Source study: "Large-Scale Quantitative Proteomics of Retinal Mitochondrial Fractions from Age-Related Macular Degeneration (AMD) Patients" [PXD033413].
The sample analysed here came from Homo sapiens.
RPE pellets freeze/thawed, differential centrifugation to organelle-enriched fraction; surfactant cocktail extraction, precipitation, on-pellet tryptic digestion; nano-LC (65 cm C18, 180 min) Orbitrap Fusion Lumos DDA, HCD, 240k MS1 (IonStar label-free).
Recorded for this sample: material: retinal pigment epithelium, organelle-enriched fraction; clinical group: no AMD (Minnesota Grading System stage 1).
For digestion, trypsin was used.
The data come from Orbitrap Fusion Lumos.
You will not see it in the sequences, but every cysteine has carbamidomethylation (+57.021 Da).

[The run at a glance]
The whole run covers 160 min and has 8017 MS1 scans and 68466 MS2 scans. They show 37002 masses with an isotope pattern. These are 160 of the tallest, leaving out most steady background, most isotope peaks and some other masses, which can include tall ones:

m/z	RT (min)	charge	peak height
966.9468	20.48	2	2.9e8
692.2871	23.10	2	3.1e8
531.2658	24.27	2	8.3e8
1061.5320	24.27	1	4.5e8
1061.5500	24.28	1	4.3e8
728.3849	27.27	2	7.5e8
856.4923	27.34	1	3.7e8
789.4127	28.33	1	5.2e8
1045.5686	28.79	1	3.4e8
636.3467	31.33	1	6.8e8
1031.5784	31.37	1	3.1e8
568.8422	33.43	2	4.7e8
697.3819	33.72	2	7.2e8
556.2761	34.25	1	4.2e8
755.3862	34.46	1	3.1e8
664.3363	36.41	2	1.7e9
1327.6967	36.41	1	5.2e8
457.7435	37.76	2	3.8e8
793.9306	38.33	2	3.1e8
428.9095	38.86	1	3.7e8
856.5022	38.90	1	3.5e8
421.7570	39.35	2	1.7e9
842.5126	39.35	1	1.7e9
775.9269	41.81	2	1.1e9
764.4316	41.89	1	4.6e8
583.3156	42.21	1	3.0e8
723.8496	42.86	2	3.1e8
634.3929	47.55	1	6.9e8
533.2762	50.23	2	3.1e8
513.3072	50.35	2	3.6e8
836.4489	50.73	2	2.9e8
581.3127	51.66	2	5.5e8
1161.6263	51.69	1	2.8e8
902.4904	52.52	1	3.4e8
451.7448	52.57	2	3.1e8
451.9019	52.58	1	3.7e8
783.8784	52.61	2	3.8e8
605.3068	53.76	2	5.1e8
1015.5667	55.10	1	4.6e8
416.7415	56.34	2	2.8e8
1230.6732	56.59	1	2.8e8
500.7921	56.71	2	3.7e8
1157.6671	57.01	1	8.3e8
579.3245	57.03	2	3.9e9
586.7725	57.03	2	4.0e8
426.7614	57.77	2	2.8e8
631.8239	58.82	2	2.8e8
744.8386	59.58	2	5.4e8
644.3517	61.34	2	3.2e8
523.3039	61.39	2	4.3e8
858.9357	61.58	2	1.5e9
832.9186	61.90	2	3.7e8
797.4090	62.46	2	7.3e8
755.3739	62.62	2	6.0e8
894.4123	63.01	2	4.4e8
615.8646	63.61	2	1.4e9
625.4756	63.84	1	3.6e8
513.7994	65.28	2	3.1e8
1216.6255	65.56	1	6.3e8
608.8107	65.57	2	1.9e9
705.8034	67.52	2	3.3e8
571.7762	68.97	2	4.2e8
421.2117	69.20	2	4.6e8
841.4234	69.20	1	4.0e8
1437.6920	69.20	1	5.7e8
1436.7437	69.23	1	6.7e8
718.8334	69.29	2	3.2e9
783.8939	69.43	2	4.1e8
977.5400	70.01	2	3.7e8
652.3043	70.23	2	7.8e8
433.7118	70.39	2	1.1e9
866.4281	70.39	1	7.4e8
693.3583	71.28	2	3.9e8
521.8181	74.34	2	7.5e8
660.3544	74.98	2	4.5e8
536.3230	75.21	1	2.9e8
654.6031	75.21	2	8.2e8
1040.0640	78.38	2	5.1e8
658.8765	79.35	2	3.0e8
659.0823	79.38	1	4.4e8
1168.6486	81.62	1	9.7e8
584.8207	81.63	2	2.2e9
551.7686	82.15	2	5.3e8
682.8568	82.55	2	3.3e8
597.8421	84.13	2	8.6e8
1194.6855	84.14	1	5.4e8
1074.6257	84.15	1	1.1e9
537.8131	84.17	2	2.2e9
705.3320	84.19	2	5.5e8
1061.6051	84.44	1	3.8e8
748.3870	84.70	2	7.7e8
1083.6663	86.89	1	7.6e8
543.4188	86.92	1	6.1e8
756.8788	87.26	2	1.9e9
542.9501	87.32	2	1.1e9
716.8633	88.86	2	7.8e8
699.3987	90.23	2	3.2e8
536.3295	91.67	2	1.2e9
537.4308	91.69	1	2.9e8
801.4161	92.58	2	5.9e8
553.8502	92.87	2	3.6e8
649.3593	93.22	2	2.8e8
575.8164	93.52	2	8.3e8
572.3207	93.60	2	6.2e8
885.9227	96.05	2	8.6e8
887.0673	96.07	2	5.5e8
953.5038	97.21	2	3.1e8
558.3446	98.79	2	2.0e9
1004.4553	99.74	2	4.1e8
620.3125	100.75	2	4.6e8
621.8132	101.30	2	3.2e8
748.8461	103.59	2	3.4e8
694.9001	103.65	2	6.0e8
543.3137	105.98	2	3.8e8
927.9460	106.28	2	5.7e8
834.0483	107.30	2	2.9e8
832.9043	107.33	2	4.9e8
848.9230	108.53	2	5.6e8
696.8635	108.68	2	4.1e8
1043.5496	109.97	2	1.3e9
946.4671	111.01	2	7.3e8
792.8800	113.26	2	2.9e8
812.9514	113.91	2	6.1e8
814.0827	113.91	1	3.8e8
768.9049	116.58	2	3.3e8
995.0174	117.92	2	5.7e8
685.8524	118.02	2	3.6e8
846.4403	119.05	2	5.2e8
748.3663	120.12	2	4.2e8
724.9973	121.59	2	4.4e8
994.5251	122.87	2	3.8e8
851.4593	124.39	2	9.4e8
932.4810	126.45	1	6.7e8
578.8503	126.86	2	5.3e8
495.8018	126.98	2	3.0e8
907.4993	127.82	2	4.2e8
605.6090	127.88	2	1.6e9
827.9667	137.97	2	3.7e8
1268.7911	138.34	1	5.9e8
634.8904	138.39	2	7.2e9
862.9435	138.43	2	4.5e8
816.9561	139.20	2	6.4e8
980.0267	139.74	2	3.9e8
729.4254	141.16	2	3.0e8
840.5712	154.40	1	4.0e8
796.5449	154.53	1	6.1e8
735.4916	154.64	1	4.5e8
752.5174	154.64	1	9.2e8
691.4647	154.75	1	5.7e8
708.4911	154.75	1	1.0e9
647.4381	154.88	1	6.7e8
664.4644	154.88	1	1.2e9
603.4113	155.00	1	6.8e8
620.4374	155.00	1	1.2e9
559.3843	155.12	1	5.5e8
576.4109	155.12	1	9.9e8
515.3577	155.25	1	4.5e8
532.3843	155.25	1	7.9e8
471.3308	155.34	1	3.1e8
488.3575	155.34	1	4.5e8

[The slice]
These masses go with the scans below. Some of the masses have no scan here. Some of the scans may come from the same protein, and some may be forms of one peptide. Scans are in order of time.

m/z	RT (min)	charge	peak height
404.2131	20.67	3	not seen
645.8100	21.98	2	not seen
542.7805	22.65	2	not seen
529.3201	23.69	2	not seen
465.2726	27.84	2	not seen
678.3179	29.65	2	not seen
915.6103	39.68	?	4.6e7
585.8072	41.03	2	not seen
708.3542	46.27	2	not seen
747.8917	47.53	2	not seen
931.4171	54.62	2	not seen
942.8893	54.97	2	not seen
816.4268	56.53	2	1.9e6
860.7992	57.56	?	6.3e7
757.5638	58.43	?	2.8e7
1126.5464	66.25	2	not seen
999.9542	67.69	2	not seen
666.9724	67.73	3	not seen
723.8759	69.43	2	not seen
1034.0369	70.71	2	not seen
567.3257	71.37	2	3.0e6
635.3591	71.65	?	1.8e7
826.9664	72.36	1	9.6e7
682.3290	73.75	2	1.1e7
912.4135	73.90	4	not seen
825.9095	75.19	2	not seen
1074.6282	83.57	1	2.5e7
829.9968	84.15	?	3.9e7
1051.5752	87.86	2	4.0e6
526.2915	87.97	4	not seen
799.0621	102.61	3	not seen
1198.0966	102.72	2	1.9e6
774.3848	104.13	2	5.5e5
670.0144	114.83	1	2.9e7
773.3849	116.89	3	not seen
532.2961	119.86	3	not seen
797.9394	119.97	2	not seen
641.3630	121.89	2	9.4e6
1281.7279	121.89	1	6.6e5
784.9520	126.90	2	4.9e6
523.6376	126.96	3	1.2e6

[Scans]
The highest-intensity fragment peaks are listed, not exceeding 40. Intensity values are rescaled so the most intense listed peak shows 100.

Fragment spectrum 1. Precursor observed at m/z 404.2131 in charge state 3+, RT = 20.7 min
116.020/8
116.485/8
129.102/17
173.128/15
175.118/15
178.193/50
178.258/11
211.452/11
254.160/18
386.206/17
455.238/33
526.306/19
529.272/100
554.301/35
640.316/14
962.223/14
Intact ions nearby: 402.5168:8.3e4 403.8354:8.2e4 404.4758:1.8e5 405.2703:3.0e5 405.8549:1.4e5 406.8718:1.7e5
Assignment: RPNSVQPGAER
P(correct): 99%
Assignments: y1 175.12, b2 254.16, b4 455.24, a5 526.31, y5 529.27, b5 554.30

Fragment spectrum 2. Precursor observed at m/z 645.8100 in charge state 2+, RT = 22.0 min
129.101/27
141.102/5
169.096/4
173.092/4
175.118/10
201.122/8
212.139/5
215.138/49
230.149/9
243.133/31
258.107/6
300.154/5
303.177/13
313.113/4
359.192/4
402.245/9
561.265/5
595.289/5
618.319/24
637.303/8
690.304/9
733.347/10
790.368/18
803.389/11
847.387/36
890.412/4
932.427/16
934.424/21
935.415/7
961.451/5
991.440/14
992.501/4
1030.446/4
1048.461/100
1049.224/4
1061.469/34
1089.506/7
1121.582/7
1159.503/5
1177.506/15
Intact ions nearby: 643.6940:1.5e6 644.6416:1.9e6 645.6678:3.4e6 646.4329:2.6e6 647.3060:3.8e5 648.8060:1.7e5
Assignment: TKEELEEEQR
P(correct): 99%
Assignments: y1 175.12, b2-H2O 212.14, b2 230.15, y2 303.18, b3 359.19, y4 561.27, y9++ 595.29, parent-NH3++ 637.30, y5 690.30, y6 803.39, y7 932.43, y8 1061.47

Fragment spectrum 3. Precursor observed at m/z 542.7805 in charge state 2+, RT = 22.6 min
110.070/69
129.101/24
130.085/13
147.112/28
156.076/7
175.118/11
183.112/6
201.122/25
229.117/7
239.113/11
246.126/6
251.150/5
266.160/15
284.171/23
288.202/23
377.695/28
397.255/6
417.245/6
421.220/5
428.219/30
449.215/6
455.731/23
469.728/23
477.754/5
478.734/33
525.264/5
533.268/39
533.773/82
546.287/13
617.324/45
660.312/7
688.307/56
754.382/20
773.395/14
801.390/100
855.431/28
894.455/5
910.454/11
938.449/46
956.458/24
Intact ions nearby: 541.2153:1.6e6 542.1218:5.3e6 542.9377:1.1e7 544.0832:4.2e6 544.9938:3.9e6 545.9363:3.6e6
Assignment: CLREEIHK
P(correct): 90%
Assignments: Imm-H 110.07, y1-H2O 129.10, y1-NH3 130.09, y1 147.11, a2 246.13, internal IH 251.15, y2-H2O 266.16, y2 284.17, y3 397.26, b7++ 469.73, parent-H2O++ 533.77, a5 660.31, b5 688.31, a6 773.40, b6 801.39, a7 910.45, b7 938.45

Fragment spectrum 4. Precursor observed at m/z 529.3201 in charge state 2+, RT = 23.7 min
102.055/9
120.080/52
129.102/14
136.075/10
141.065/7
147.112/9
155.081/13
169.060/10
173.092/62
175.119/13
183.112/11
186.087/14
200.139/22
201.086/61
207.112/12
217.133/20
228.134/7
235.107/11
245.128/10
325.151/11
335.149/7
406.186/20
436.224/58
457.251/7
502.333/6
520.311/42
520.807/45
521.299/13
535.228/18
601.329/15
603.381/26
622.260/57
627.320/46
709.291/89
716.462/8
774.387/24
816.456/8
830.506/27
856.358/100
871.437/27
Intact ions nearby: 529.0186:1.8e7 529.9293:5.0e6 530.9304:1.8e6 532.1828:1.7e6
Assignment: QVNITVQKK
P(correct): 99%
Assignments: y1-H2O 129.10, y1 147.11, a2 200.14, b2 228.13, b3-NH3 325.15, y4 502.33, parent-H2O++ 520.31, parent-NH3++ 520.81, y5 603.38, y6 716.46, y7 830.51

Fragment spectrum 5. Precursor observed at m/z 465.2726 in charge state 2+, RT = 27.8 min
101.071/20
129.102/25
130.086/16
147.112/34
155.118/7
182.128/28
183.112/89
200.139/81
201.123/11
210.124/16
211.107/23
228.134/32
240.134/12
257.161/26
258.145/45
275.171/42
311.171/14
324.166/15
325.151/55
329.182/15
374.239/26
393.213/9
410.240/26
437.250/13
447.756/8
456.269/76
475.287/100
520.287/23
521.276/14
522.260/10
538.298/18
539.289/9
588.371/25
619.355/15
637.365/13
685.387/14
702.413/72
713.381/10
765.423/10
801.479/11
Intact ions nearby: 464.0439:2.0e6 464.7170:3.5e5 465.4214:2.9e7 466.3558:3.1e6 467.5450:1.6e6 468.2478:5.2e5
Against scan 4, the neutral mass is about 128.10 Da lighter. Shared peaks include scan 4's b2 and y1. Moved by the same mass: that scan's y4 to 374.24 (y3 here), y5 to 475.29 (y4 here), y6 to 588.37 (y5 here), y7 to 702.41 (y6 here).
Assignment: QVNITVQK
P(correct): 99%
Assignments: a1 101.07, y1-H2O 129.10, y1-NH3 130.09, y1 147.11, internal TV-H2O 183.11, a2 200.14, internal TV 201.12, b2-H2O 210.12, b2-NH3 211.11, b2 228.13, y2-H2O 257.16, y2-NH3 258.15, y2 275.17, internal NIT-H2O 311.17, b3-H2O 324.17, b3-NH3 325.15, internal NIT 329.18, y3 374.24, b4-H2O 437.25, parent-H2O++ 456.27, y4 475.29, b5-H2O 538.30, y5 588.37, b6-H2O 637.37, y6-NH3 685.39, y6 702.41, b7-H2O 765.42, y7 801.48

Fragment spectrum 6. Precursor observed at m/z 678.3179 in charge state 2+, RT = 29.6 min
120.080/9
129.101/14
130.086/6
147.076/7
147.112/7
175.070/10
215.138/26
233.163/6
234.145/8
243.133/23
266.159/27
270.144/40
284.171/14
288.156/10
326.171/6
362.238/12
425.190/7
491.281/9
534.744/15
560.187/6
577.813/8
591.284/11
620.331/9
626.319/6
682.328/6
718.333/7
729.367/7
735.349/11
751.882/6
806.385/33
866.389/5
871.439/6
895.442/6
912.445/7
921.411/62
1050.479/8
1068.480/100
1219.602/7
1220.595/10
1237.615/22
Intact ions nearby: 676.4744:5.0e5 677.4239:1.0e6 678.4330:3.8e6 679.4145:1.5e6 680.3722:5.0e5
Assignment: SSIFDADEEKSK
P(correct): 99%
Assignments: Imm-F 120.08, y1-H2O 129.10, y1-NH3 130.09, a2 147.08, y1 147.11, b2 175.07, y2 234.15, b3-H2O 270.14, b3 288.16, y3 362.24, y4 491.28, y9++ 534.74, y10++ 591.28, y6 735.35, y7 806.39, y8 921.41, y9 1068.48

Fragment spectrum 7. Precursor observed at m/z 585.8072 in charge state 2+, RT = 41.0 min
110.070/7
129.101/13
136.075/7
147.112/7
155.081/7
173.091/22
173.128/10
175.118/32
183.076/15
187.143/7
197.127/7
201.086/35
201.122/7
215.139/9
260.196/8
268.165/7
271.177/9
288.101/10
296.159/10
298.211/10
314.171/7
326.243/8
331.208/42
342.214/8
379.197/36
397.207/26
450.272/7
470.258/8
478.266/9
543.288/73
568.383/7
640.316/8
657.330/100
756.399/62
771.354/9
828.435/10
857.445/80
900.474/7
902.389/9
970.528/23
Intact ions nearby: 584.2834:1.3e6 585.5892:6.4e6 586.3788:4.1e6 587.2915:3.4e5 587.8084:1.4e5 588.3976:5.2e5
Assignment: EALTVNPDGVR
P(correct): 99%
Assignments: a2 173.09, internal TV-CO 173.13, y1 175.12, b2-H2O 183.08, internal LT-CO 187.14, internal LT-H2O 197.13, b2 201.09, internal TV 201.12, internal LT 215.14, b3-H2O 296.16, b3 314.17, y3 331.21, b4-H2O 397.21, y5 543.29, y6 657.33, y7 756.40, y8 857.45, y9 970.53

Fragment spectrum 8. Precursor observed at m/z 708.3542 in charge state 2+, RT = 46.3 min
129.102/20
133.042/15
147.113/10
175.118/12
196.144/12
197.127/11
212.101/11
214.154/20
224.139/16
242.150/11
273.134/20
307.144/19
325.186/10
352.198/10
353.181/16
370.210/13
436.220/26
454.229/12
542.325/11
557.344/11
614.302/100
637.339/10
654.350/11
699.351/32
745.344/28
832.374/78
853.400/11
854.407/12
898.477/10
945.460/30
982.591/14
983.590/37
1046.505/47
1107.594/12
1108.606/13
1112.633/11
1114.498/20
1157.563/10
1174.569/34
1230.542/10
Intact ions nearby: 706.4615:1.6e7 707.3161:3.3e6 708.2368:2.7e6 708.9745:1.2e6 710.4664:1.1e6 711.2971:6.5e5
Assignment: QLQTLSMPGGGGNR
P(correct): 99%
Assignments: y1 175.12, internal PGG 212.10, a2 214.15, b2-H2O 224.14, b2 242.15, b3-H2O 352.20, b3-NH3 353.18, b3 370.21, b4-NH3 454.23, y7 614.30, b6-NH3 654.35, parent-H2O++ 699.35, y8 745.34, y9 832.37, y10 945.46, y11 1046.51, y12 1174.57

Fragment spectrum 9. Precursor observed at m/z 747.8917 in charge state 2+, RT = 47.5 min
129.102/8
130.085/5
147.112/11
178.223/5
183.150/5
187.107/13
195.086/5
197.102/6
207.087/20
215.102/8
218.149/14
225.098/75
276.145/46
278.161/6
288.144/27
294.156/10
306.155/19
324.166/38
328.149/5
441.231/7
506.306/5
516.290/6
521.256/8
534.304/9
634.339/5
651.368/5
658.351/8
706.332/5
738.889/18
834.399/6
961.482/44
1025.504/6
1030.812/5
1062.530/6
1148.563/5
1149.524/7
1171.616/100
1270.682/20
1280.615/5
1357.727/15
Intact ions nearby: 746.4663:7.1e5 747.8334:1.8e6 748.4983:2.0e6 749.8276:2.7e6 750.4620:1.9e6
Assignment: HSVPLPTELSSEAK
P(correct): 99%
Assignments: y1-H2O 129.10, y1-NH3 130.09, y1 147.11, internal SV 187.11, a2 197.10, b2-H2O 207.09, y2 218.15, b2 225.10, b3-H2O 306.16, b3 324.17, internal PTE 328.15, internal LPTE 441.23, a5 506.31, b5-H2O 516.29, y5 521.26, b5 534.30, y6 634.34, internal PLPTEL 651.37, parent-H2O++ 738.89, y9 961.48, y11 1171.62, y12 1270.68, y13 1357.73

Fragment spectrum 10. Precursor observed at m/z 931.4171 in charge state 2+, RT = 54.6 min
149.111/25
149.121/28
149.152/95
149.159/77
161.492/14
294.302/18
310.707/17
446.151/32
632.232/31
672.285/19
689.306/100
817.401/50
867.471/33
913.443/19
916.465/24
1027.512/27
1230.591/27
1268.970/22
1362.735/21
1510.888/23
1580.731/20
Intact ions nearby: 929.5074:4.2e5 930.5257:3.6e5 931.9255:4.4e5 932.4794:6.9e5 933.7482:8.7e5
Assignment: TNDDWWQVKPDENSK
P(correct): 90%
Assignments: b4 446.15, b5 632.23, y6-NH3 672.29, y6 689.31, y7 817.40, y8 916.47, y9-NH3 1027.51, y10 1230.59

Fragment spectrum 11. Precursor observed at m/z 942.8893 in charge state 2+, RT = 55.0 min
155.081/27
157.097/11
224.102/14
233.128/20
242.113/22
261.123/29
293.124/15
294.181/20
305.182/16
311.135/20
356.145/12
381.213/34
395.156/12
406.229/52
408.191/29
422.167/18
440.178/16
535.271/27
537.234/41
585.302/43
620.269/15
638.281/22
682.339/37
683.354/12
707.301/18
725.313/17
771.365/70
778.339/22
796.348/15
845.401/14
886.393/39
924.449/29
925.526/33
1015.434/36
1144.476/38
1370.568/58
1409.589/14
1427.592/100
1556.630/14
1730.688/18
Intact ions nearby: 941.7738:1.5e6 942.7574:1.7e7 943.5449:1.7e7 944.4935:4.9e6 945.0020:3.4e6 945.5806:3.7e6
Assignment: GPSSEGPEEEDGEGFSFK
P(correct): 99%
Assignments: b2 155.08, b3-H2O 224.10, b3 242.11, y2 294.18, b4-H2O 311.14, internal PEE 356.15, y3 381.21, b5-H2O 440.18, y5 585.30, y7 771.37, y8 886.39, y9 1015.43, y10 1144.48, y12 1370.57, y13-H2O 1409.59, y13 1427.59, y14 1556.63, y16 1730.69

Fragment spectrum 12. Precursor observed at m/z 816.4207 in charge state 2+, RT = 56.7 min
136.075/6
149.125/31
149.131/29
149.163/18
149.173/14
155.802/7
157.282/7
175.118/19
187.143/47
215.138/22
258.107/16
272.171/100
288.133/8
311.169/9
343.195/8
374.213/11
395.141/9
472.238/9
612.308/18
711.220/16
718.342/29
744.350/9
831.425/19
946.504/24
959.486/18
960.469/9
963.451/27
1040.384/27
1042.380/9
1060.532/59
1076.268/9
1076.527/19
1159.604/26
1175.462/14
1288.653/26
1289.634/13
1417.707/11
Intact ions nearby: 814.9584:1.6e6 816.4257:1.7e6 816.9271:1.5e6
Assignment: TIVNQISYTPQDPR
P(correct): 90%
Assignments: Imm-Y 136.08, y1 175.12, a2 187.14, b2 215.14, y2 272.17, y5 612.31, y8 963.45, y9 1076.53, y12 1417.71
Likely also present: TLQEVTQLSQEAQR, charge 2, m/z 815.92; its peaks: b3 343.20, y3 374.21, b4 472.24, y6 718.34, y7 831.43, y8 959.49, y9 1060.53, y10 1159.60, y11 1288.65

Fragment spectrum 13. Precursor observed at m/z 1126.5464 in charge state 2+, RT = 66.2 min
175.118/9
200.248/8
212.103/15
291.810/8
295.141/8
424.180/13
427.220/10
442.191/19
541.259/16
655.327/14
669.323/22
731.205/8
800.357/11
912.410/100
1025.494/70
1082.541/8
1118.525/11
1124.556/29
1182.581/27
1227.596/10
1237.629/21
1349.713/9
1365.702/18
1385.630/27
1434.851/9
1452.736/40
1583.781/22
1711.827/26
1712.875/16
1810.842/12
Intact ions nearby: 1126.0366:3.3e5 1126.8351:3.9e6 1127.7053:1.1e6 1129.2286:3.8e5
Assignment: NPTEVQMSQLVLPCHTNQR
P(correct): 99%
Assignments: y1 175.12, b2 212.10, b3-H2O 295.14, b4-H2O 424.18, internal PTEV 427.22, b4 442.19, b5 541.26, y5 655.33, b6 669.32, b7 800.36, y7 912.41, y8 1025.49, y9 1124.56, b11 1227.60, y10 1237.63, y11 1365.70, y12 1452.74, y13 1583.78, y14 1711.83

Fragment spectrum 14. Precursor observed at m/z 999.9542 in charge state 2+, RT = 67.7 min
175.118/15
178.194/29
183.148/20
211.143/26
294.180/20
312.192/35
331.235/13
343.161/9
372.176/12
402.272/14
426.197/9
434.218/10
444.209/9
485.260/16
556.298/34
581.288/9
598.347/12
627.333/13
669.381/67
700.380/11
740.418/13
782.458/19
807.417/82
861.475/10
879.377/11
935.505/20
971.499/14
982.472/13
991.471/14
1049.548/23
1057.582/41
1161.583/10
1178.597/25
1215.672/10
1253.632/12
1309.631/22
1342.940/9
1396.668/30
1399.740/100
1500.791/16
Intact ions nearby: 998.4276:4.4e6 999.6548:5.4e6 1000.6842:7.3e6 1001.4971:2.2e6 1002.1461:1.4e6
Assignment: AGIDDMSMENKPLYQMR
P(correct): 99%
Assignments: y1 175.12, y3 434.22, y9-NH3++ 581.29, y6 807.42, y14++ 879.38, y7 935.51, y8 1049.55, y9-NH3 1161.58, y9 1178.60, y10 1309.63, y11 1396.67

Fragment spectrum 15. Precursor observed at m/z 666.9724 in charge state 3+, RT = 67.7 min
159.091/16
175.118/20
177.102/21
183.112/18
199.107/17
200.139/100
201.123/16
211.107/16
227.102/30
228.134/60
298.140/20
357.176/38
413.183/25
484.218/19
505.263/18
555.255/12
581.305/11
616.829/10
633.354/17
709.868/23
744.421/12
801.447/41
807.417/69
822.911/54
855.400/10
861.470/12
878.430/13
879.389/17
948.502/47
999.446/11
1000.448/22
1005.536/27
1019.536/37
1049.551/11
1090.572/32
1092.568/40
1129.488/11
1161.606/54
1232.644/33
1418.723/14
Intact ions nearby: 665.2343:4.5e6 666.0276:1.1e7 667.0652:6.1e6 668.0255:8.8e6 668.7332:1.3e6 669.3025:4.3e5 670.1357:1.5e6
Same neutral mass as scan 14, at another charge and at about the same time. Shared peaks include that scan's y1, y6, y8 and y14++.
Assignment: AGIDDMSMENKPLYQMR
P(correct): 90%
Assignments: y1 175.12, b4 357.18, y6 807.42, y14++ 879.39, y8 1049.55
Likely also present: NLEPEWAAAASEVKEQTK, charge 3, m/z 667.67; its peaks: b2 228.13, y4 505.26, y5 633.35, y7 861.47, y8 948.50, y9 1019.54, y10 1090.57, y11 1161.61, y12 1232.64, y13 1418.72

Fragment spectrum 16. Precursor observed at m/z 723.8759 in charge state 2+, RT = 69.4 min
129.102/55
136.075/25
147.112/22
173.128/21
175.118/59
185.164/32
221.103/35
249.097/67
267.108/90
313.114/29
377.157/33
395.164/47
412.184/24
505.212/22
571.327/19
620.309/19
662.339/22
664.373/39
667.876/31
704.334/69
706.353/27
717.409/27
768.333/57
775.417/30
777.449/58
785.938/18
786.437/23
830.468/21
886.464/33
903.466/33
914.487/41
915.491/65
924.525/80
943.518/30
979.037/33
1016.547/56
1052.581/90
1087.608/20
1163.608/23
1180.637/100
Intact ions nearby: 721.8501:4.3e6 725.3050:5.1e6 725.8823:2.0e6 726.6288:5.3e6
Assignment: EHQQFITFLQR
P(correct): 99%
Assignments: y1 175.12, b2-H2O 249.10, b2 267.11, b3-H2O 377.16, b3 395.16, b4-H2O 505.21, y5 664.37, y6 777.45, y7 924.53, y8 1052.58, y9-NH3 1163.61, y9 1180.64

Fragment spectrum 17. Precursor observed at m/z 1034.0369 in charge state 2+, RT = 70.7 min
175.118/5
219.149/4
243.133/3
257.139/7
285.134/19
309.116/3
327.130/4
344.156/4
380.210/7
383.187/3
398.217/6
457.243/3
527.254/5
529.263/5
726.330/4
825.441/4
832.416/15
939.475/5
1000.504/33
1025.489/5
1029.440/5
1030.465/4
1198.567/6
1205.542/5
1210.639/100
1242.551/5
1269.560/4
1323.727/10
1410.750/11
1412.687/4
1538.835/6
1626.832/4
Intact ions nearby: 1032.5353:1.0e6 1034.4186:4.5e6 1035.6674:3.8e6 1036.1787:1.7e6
Assignment: ALEQSQSLPLPAPTSTSPSR
P(correct): 90%
Assignments: y1 175.12, internal LE 243.13, internal QSQ 344.16, b5 529.26, b7-H2O 726.33, y8 832.42, y10 1000.50, y12 1210.64, y13 1323.73, y14 1410.75, y15 1538.84

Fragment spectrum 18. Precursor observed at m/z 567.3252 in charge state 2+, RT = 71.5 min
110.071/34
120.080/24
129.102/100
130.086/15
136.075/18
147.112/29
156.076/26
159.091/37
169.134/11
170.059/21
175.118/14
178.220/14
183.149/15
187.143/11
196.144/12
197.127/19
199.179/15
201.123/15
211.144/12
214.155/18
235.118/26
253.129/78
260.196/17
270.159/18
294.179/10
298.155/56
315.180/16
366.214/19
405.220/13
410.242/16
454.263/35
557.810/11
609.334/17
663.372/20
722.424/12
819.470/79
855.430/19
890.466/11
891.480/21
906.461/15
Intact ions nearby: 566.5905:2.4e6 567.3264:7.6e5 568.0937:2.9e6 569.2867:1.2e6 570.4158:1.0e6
Assignment: KWPISGVLPH
P(correct): 99%
Assignments: Imm-H 110.07, y1 156.08, Imm-W 159.09, internal PI-CO 183.15, internal IS 201.12, internal PI 211.14, y2-H2O 235.12, y2 253.13, b2-NH3 298.16, b2 315.18, y3 366.21, y8++ 410.24, internal PISGV 454.26, y6 609.33, y7 722.42, y8 819.47

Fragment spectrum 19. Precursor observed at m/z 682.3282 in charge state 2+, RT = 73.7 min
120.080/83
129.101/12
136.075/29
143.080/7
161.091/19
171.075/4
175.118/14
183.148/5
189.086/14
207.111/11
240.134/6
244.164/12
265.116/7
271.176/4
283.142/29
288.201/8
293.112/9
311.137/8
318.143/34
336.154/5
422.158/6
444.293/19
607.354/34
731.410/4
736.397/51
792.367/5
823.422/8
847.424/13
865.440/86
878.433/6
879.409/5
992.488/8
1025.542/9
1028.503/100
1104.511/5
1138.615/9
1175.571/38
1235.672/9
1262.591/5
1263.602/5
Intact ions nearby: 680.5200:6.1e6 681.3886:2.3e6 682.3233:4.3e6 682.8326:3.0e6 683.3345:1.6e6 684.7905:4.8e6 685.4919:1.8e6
Assignment: TSFYEEYGVIR
P(correct): 99%
Assignments: Imm-F 120.08, Imm-Y 136.08, a2 161.09, b2-H2O 171.08, y1 175.12, b2 189.09, internal YE-CO 265.12, y2-NH3 271.18, internal FY-CO 283.14, y2 288.20, internal YE 293.11, internal FY 311.14, b3-H2O 318.14, b3 336.15, internal YEE 422.16, y4 444.29, y5 607.35, y6 736.40, y7-H2O 847.42, y7 865.44, y8 1028.50, y9 1175.57, y10 1262.59, y10 isotope 1263.60

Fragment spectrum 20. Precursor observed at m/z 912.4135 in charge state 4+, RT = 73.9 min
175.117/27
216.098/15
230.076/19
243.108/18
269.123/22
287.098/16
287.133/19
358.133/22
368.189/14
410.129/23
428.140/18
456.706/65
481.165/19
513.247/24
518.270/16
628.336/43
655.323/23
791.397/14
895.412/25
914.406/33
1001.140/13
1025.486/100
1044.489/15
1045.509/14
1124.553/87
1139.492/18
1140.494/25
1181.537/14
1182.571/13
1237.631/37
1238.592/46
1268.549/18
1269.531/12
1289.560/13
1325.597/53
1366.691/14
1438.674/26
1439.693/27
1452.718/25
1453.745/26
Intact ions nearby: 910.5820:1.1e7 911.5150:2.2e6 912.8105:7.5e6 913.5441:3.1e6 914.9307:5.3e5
Compared with scan 13, this peptide measures about 1394.55 Da heavier. Shared peaks include scan 13's y1, y5, y8, y9, y10 and y12.
Assignment: AGNDSAMADGEGYRNPTEVQMSQLVLPCHTNQR
P(correct): 90%
Assignments: y1 175.12, internal SQ 216.10, internal ND 230.08, b3 243.11, internal GND 287.10, b4 358.13, b5-NH3 428.14, y7++ 456.71, y8++ 513.25, y4 518.27, y5 655.32, y8 1025.49, y27+++ 1044.49, y9 1124.55, y10 1237.63, y12 1452.72

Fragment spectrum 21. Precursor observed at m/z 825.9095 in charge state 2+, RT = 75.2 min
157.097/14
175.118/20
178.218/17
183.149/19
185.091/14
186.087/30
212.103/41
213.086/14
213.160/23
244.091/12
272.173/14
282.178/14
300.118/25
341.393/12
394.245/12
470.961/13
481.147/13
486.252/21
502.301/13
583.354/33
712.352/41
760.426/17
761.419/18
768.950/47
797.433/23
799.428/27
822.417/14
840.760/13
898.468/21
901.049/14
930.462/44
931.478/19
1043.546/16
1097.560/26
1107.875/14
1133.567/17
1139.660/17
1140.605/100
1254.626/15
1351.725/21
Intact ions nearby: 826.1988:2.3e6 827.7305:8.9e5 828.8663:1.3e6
Assignment: SPDPNPIMTDTPIPR
P(correct): 99%
Assignments: a2 157.10, y1 175.12, b2 185.09, y2 272.17, b3 300.12, y5 583.35, y7 799.43, y8 930.46, y9 1043.55, y10 1140.61

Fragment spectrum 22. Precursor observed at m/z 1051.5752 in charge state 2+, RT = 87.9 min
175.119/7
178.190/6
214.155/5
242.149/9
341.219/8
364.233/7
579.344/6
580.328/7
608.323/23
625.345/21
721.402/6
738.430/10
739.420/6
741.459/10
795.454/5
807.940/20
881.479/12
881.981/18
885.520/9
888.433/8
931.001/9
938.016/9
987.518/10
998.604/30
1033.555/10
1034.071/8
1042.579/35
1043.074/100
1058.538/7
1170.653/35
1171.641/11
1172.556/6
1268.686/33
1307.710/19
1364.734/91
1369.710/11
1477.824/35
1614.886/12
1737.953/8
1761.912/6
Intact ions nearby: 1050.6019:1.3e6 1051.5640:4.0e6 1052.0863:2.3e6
Assignment: QLVFHIGHGDLGSPAVLVSR
P(correct): 99%
Assignments: y1 175.12, a2 214.16, b2 242.15, b3 341.22, b5-NH3 608.32, b5 625.35, b6-NH3 721.40, b6 738.43, y15++ 739.42, y7 741.46, b7 795.45, y16++ 807.94, y17++ 881.48, y17++ isotope 881.98, y9 885.52, y18++ 931.00, y10 998.60, parent-H2O++ 1042.58, parent-NH3++ 1043.07, y12 1170.65, y13 1307.71, y14 1364.73, y15 1477.82, y16 1614.89

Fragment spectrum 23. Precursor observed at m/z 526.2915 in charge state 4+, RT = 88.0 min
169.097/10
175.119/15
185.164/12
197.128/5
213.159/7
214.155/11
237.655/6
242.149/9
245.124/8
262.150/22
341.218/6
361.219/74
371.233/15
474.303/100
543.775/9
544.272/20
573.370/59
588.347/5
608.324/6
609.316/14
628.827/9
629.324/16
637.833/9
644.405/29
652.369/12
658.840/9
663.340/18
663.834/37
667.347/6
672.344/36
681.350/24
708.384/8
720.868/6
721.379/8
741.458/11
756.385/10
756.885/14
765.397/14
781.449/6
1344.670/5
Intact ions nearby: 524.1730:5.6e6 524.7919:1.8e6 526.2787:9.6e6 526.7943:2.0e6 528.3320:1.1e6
Same neutral mass as scan 22, at another charge and at about the same time. Recurring here: that scan's b2, b3, y1 and y7.
Assignment: QLVFHIGHGDLGSPAVLVSR
P(correct): 99%
Assignments: internal PA 169.10, y1 175.12, internal LV-CO 185.16, internal LV 213.16, a2 214.16, y4++ 237.66, b2 242.15, y2-NH3 245.12, y2 262.15, b3 341.22, y3 361.22, y7++ 371.23, y4 474.30, b10-H2O++ 543.78, b10-NH3++ 544.27, y5 573.37, b5-NH3 608.32, b12-H2O++ 628.83, b12-NH3++ 629.32, b12++ 637.83, y6 644.41, b13-H2O++ 672.34, b13++ 681.35, b14-H2O++ 720.87, y7 741.46, b15-H2O++ 756.39, b15-NH3++ 756.89, b15++ 765.40, b13-NH3 1344.67

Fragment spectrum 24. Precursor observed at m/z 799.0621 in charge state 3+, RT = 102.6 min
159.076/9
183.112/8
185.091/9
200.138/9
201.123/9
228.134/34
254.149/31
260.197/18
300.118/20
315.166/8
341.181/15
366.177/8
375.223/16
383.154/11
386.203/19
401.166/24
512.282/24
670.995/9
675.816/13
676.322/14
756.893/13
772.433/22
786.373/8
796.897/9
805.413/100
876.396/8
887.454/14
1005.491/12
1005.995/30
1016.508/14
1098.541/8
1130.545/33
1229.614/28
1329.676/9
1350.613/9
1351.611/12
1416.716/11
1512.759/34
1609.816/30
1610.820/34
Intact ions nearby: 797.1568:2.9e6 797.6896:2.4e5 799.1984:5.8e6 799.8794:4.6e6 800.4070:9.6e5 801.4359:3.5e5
Assignment: ASLNPSDTPPSVVNEDFLHDLK
P(correct): 99%
Assignments: b2 159.08, internal SL-H2O 183.11, internal PS 185.09, internal LN-CO 200.14, internal SL 201.12, internal LN 228.13, b3-H2O 254.15, y2 260.20, internal PSD 300.12, internal SLN 315.17, internal LHD 366.18, y3 375.22, b4 386.20, internal PSDT 401.17, y4 512.28, y13++ 756.89, y6 772.43, y14-NH3++ 796.90, y14++ 805.41, y7 887.45, y18++ 1005.49, y8 1016.51, y9 1130.55, y10 1229.61, y13 1512.76, y14 1609.82, y14 isotope 1610.82

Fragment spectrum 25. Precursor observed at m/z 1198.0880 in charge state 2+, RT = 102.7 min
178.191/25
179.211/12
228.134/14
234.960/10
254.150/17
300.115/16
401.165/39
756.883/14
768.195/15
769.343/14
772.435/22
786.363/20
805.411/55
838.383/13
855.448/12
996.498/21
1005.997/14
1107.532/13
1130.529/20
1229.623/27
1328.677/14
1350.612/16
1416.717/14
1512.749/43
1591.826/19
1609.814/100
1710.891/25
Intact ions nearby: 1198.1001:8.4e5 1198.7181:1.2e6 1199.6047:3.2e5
The same neutral mass as scan 24, at another charge and at about the same time. Shared peaks include scan 24's y6, y9, y10, y13, y13++, y14 and y14++.
Assignment: ASLNPSDTPPSVVNEDFLHDLK
P(correct): 90%
Assignments: internal LN 228.13, b3-H2O 254.15, internal PSD 300.12, internal PSDT 401.17, y13++ 756.88, b8-NH3 769.34, y6 772.44, b8 786.36, y14++ 805.41, y18-H2O++ 996.50, y9 1130.53, y10 1229.62, y11 1328.68, y13 1512.75, y14-H2O 1591.83, y14 1609.81, y15 1710.89

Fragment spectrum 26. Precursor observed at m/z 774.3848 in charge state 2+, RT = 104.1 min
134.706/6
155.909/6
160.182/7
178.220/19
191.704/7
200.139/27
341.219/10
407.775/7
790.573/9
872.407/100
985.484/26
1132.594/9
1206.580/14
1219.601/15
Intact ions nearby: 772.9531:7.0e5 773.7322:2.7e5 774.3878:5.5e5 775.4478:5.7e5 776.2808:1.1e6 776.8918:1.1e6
Assignment: VTQSFLPPGWEMR
P(correct): 90%
Assignments: y7 872.41, y8 985.48, y10 1219.60

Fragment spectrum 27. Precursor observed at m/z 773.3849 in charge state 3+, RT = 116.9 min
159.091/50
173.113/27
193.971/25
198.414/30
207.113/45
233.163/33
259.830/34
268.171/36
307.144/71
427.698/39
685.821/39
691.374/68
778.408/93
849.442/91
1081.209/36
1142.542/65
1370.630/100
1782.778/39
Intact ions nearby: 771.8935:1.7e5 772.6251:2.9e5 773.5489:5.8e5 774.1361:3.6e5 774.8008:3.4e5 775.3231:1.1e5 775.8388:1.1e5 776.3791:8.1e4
Assignment: APLPPGSAKEEQARMAWEHGR
P(correct): 50%
Other possibilities: AYWQVHLDQVEVASGLTLCK selected as M+1 (15%); other (35%)
Assignments for the first candidate: Imm-W 159.09, y11++ 685.82, b8 691.37, y11 1370.63

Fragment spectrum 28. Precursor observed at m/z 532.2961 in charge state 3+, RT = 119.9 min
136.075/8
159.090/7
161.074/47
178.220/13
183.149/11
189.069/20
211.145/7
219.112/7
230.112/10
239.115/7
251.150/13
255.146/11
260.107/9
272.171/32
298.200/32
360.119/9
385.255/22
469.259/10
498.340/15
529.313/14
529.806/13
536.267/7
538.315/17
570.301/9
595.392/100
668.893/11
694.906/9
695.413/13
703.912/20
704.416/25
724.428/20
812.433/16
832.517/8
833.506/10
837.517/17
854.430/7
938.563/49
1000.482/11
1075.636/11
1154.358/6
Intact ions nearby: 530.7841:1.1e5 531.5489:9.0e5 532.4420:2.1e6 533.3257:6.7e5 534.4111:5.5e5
Assignment: GMAFLHTLEPLIPR
P(correct): 99%
Assignments: a2 161.07, internal PL-CO 183.15, b2 189.07, internal PL 211.15, internal AF 219.11, internal HT 239.12, internal LH 251.15, y2-NH3 255.15, b3 260.11, y2 272.17, y5++ 298.20, y3 385.26, y4 498.34, y9-H2O++ 529.31, y9-NH3++ 529.81, y9++ 538.32, y5 595.39, y12-H2O++ 694.91, y12-H2O++ isotope 695.41, y12++ 703.91, y12++ isotope 704.42, y6 724.43, y7 837.52, y8 938.56, b9 1000.48, y9 1075.64

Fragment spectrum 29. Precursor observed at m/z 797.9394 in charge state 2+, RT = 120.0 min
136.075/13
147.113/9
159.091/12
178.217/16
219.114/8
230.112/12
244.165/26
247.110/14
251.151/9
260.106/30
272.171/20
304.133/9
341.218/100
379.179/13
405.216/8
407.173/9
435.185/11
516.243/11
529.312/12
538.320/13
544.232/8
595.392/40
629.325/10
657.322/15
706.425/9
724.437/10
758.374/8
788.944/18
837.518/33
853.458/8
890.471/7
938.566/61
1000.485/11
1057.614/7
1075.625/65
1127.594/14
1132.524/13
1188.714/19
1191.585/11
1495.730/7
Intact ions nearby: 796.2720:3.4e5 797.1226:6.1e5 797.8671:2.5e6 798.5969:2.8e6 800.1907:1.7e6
Same neutral mass as scan 28, at another charge and at about the same time. Shared peaks include that scan's b9, y2, y5, y6, y7, y8, y9 and y9++.
Assignment: GMAFLHTLEPLIPR
P(correct): 99%
Assignments: internal AF 219.11, internal LH 251.15, b3 260.11, y2 272.17, a4 379.18, b4 407.17, y9-H2O++ 529.31, y9++ 538.32, y5 595.39, a6 629.33, b6 657.32, y6-H2O 706.43, y6 724.44, b7 758.37, parent-H2O++ 788.94, y7 837.52, y8 938.57, b9 1000.49, y9-H2O 1057.61, y9 1075.63, y10 1188.71

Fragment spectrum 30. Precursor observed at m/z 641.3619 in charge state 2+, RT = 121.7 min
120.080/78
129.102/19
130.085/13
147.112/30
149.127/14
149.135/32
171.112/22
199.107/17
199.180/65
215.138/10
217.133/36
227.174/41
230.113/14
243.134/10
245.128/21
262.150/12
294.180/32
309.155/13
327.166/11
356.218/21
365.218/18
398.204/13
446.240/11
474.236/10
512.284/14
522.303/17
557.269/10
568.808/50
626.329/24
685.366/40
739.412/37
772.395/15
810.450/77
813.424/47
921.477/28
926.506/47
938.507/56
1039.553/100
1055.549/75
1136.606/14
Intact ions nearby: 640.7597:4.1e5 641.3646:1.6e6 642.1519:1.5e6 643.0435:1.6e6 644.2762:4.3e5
Assignment: LLELQYFISR
P(correct): 99%
Assignments: Imm-F 120.08, a2 199.18, b2 227.17, y2 262.15, b3 356.22, y4 522.30, y5 685.37, y6 813.42, y7 926.51, y8 1055.55

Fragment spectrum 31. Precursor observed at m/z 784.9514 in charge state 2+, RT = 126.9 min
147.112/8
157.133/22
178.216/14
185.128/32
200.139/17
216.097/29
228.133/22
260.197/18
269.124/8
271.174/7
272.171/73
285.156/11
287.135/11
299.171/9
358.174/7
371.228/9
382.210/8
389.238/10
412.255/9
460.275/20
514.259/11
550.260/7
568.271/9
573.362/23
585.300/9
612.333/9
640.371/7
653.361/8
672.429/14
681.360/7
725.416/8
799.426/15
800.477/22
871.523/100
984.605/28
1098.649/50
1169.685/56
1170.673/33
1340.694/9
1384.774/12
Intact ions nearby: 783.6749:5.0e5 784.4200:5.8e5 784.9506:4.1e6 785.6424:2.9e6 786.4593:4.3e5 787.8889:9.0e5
Assignment: LASQANIAQVLAELK
P(correct): 99%
Assignments: y1 147.11, a2 157.13, b2 185.13, internal NI-CO 200.14, internal SQ 216.10, internal NI 228.13, y2 260.20, internal ASQ-H2O 269.12, internal ASQ 287.14, internal ANI 299.17, internal ASQA 358.17, y3-H2O 371.23, b4-H2O 382.21, y3 389.24, internal IAQV 412.26, y4 460.28, b6-NH3 568.27, y5 573.36, b6 585.30, y12-H2O++ 640.37, y6 672.43, b7-NH3 681.36, y7 800.48, y8 871.52, y9 984.61, y10 1098.65, y11 1169.69, y13 1384.77

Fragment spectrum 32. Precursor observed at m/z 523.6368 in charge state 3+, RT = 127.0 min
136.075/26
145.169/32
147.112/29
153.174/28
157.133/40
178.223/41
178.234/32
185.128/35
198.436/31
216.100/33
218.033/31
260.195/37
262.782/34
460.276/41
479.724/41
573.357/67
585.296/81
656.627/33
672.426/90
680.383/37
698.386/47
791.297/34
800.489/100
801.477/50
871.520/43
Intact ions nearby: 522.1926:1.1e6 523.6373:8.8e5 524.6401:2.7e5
Same neutral mass as scan 31, in a different charge state and at about the same time. The peaks in common include that scan's b6, y1, y2, y4, y5, y6, y7 and y8.
Assignment: LASQANIAQVLAELK
P(correct): 99%
Assignments: y1 147.11, a2 157.13, b2 185.13, y2 260.20, y4 460.28, y5 573.36, b6 585.30, y6 672.43, b7 698.39, y7 800.49, y8 871.52

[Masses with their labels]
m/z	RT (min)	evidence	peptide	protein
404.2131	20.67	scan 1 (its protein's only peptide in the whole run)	RPNSVQPGAER	CHPF (rests on one peptide)
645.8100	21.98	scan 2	TKEELEEEQR	MXRA7
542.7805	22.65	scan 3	CLREEIHK	TMED10
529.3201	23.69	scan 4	QVNITVQKK	HACD3
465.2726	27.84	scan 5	QVNITVQK	HACD3
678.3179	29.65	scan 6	SSIFDADEEKSK	GGA2
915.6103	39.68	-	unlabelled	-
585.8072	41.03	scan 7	EALTVNPDGVR	TTC7A
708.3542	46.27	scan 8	QLQTLSMPGGGGNR	TTC7A
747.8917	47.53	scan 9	HSVPLPTELSSEAK	APOOL
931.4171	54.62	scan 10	TNDDWWQVKPDENSK	ARHGAP12
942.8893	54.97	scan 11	GPSSEGPEEEDGEGFSFK	MXRA7
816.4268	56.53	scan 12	TIVNQISYTPQDPR	NADSYN1
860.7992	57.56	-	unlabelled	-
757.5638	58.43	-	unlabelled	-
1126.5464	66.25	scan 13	NPTEVQMSQLVLPCHTNQR	ACOT11
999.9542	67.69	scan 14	AGIDDMSMENKPLYQMR	TTC7A
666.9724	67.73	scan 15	AGIDDMSMENKPLYQMR	TTC7A
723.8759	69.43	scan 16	EHQQFITFLQR	GPAM
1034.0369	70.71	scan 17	ALEQSQSLPLPAPTSTSPSR	MCF2L
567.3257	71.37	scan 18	KWPISGVLPH	H6PD
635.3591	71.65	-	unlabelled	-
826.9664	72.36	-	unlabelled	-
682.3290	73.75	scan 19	TSFYEEYGVIR	H6PD
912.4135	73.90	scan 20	AGNDSAMADGEGYRNPTEVQMSQLVLPCHTNQR	ACOT11
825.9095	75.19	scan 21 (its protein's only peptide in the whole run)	SPDPNPIMTDTPIPR	NEO1 (rests on one peptide)
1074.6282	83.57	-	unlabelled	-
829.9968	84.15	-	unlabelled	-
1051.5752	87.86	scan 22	QLVFHIGHGDLGSPAVLVSR	H6PD
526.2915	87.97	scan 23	QLVFHIGHGDLGSPAVLVSR	H6PD
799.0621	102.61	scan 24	ASLNPSDTPPSVVNEDFLHDLK	AGPS
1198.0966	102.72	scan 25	ASLNPSDTPPSVVNEDFLHDLK	AGPS
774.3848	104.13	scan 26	VTQSFLPPGWEMR	NEDD4L
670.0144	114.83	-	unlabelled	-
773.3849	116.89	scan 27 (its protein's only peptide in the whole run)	APLPPGSAKEEQARMAWEHGR (only a guess)	DOCK3, if the peptide is right (rests on one peptide)
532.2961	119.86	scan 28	GMAFLHTLEPLIPR	ILK
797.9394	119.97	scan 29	GMAFLHTLEPLIPR	ILK
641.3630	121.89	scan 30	LLELQYFISR	GLG1
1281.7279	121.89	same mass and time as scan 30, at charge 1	LLELQYFISR	GLG1
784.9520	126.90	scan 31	LASQANIAQVLAELK	AP2B1 (or a close relative)
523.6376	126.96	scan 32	LASQANIAQVLAELK	AP2B1 (or a close relative)

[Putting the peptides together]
- Scans 2 and 11: 2 peptides of Matrix-remodeling-associated protein 7 (MXRA7, P84157). These scans cover residues 125-142 and 158-167 of its 204 residues.
- Scans 4 and 5: 2 peptides of Very-long-chain (3R)-3-hydroxyacyl-CoA dehydratase 3 (HACD3, Q9P035). These scans cover residues 77-85 of its 362 residues.
- Scans 7, 8, 14 and 15: 3 peptides of Tetratricopeptide repeat protein 7A (TTC7A, Q9ULT0). These scans cover residues 35-48, 147-163 and 770-780 of its 858 residues.
- Scans 13 and 20: 2 peptides of Acyl-coenzyme A thioesterase 11 (ACOT11, Q8WXI4). These scans cover residues 29-61 of its 607 residues.
- Scans 18, 19, 22 and 23: 3 peptides of GDH/6PGL endoplasmic bifunctional protein (H6PD, O95479). These scans cover residues 251-261, 397-416 and 767-776 of its 791 residues.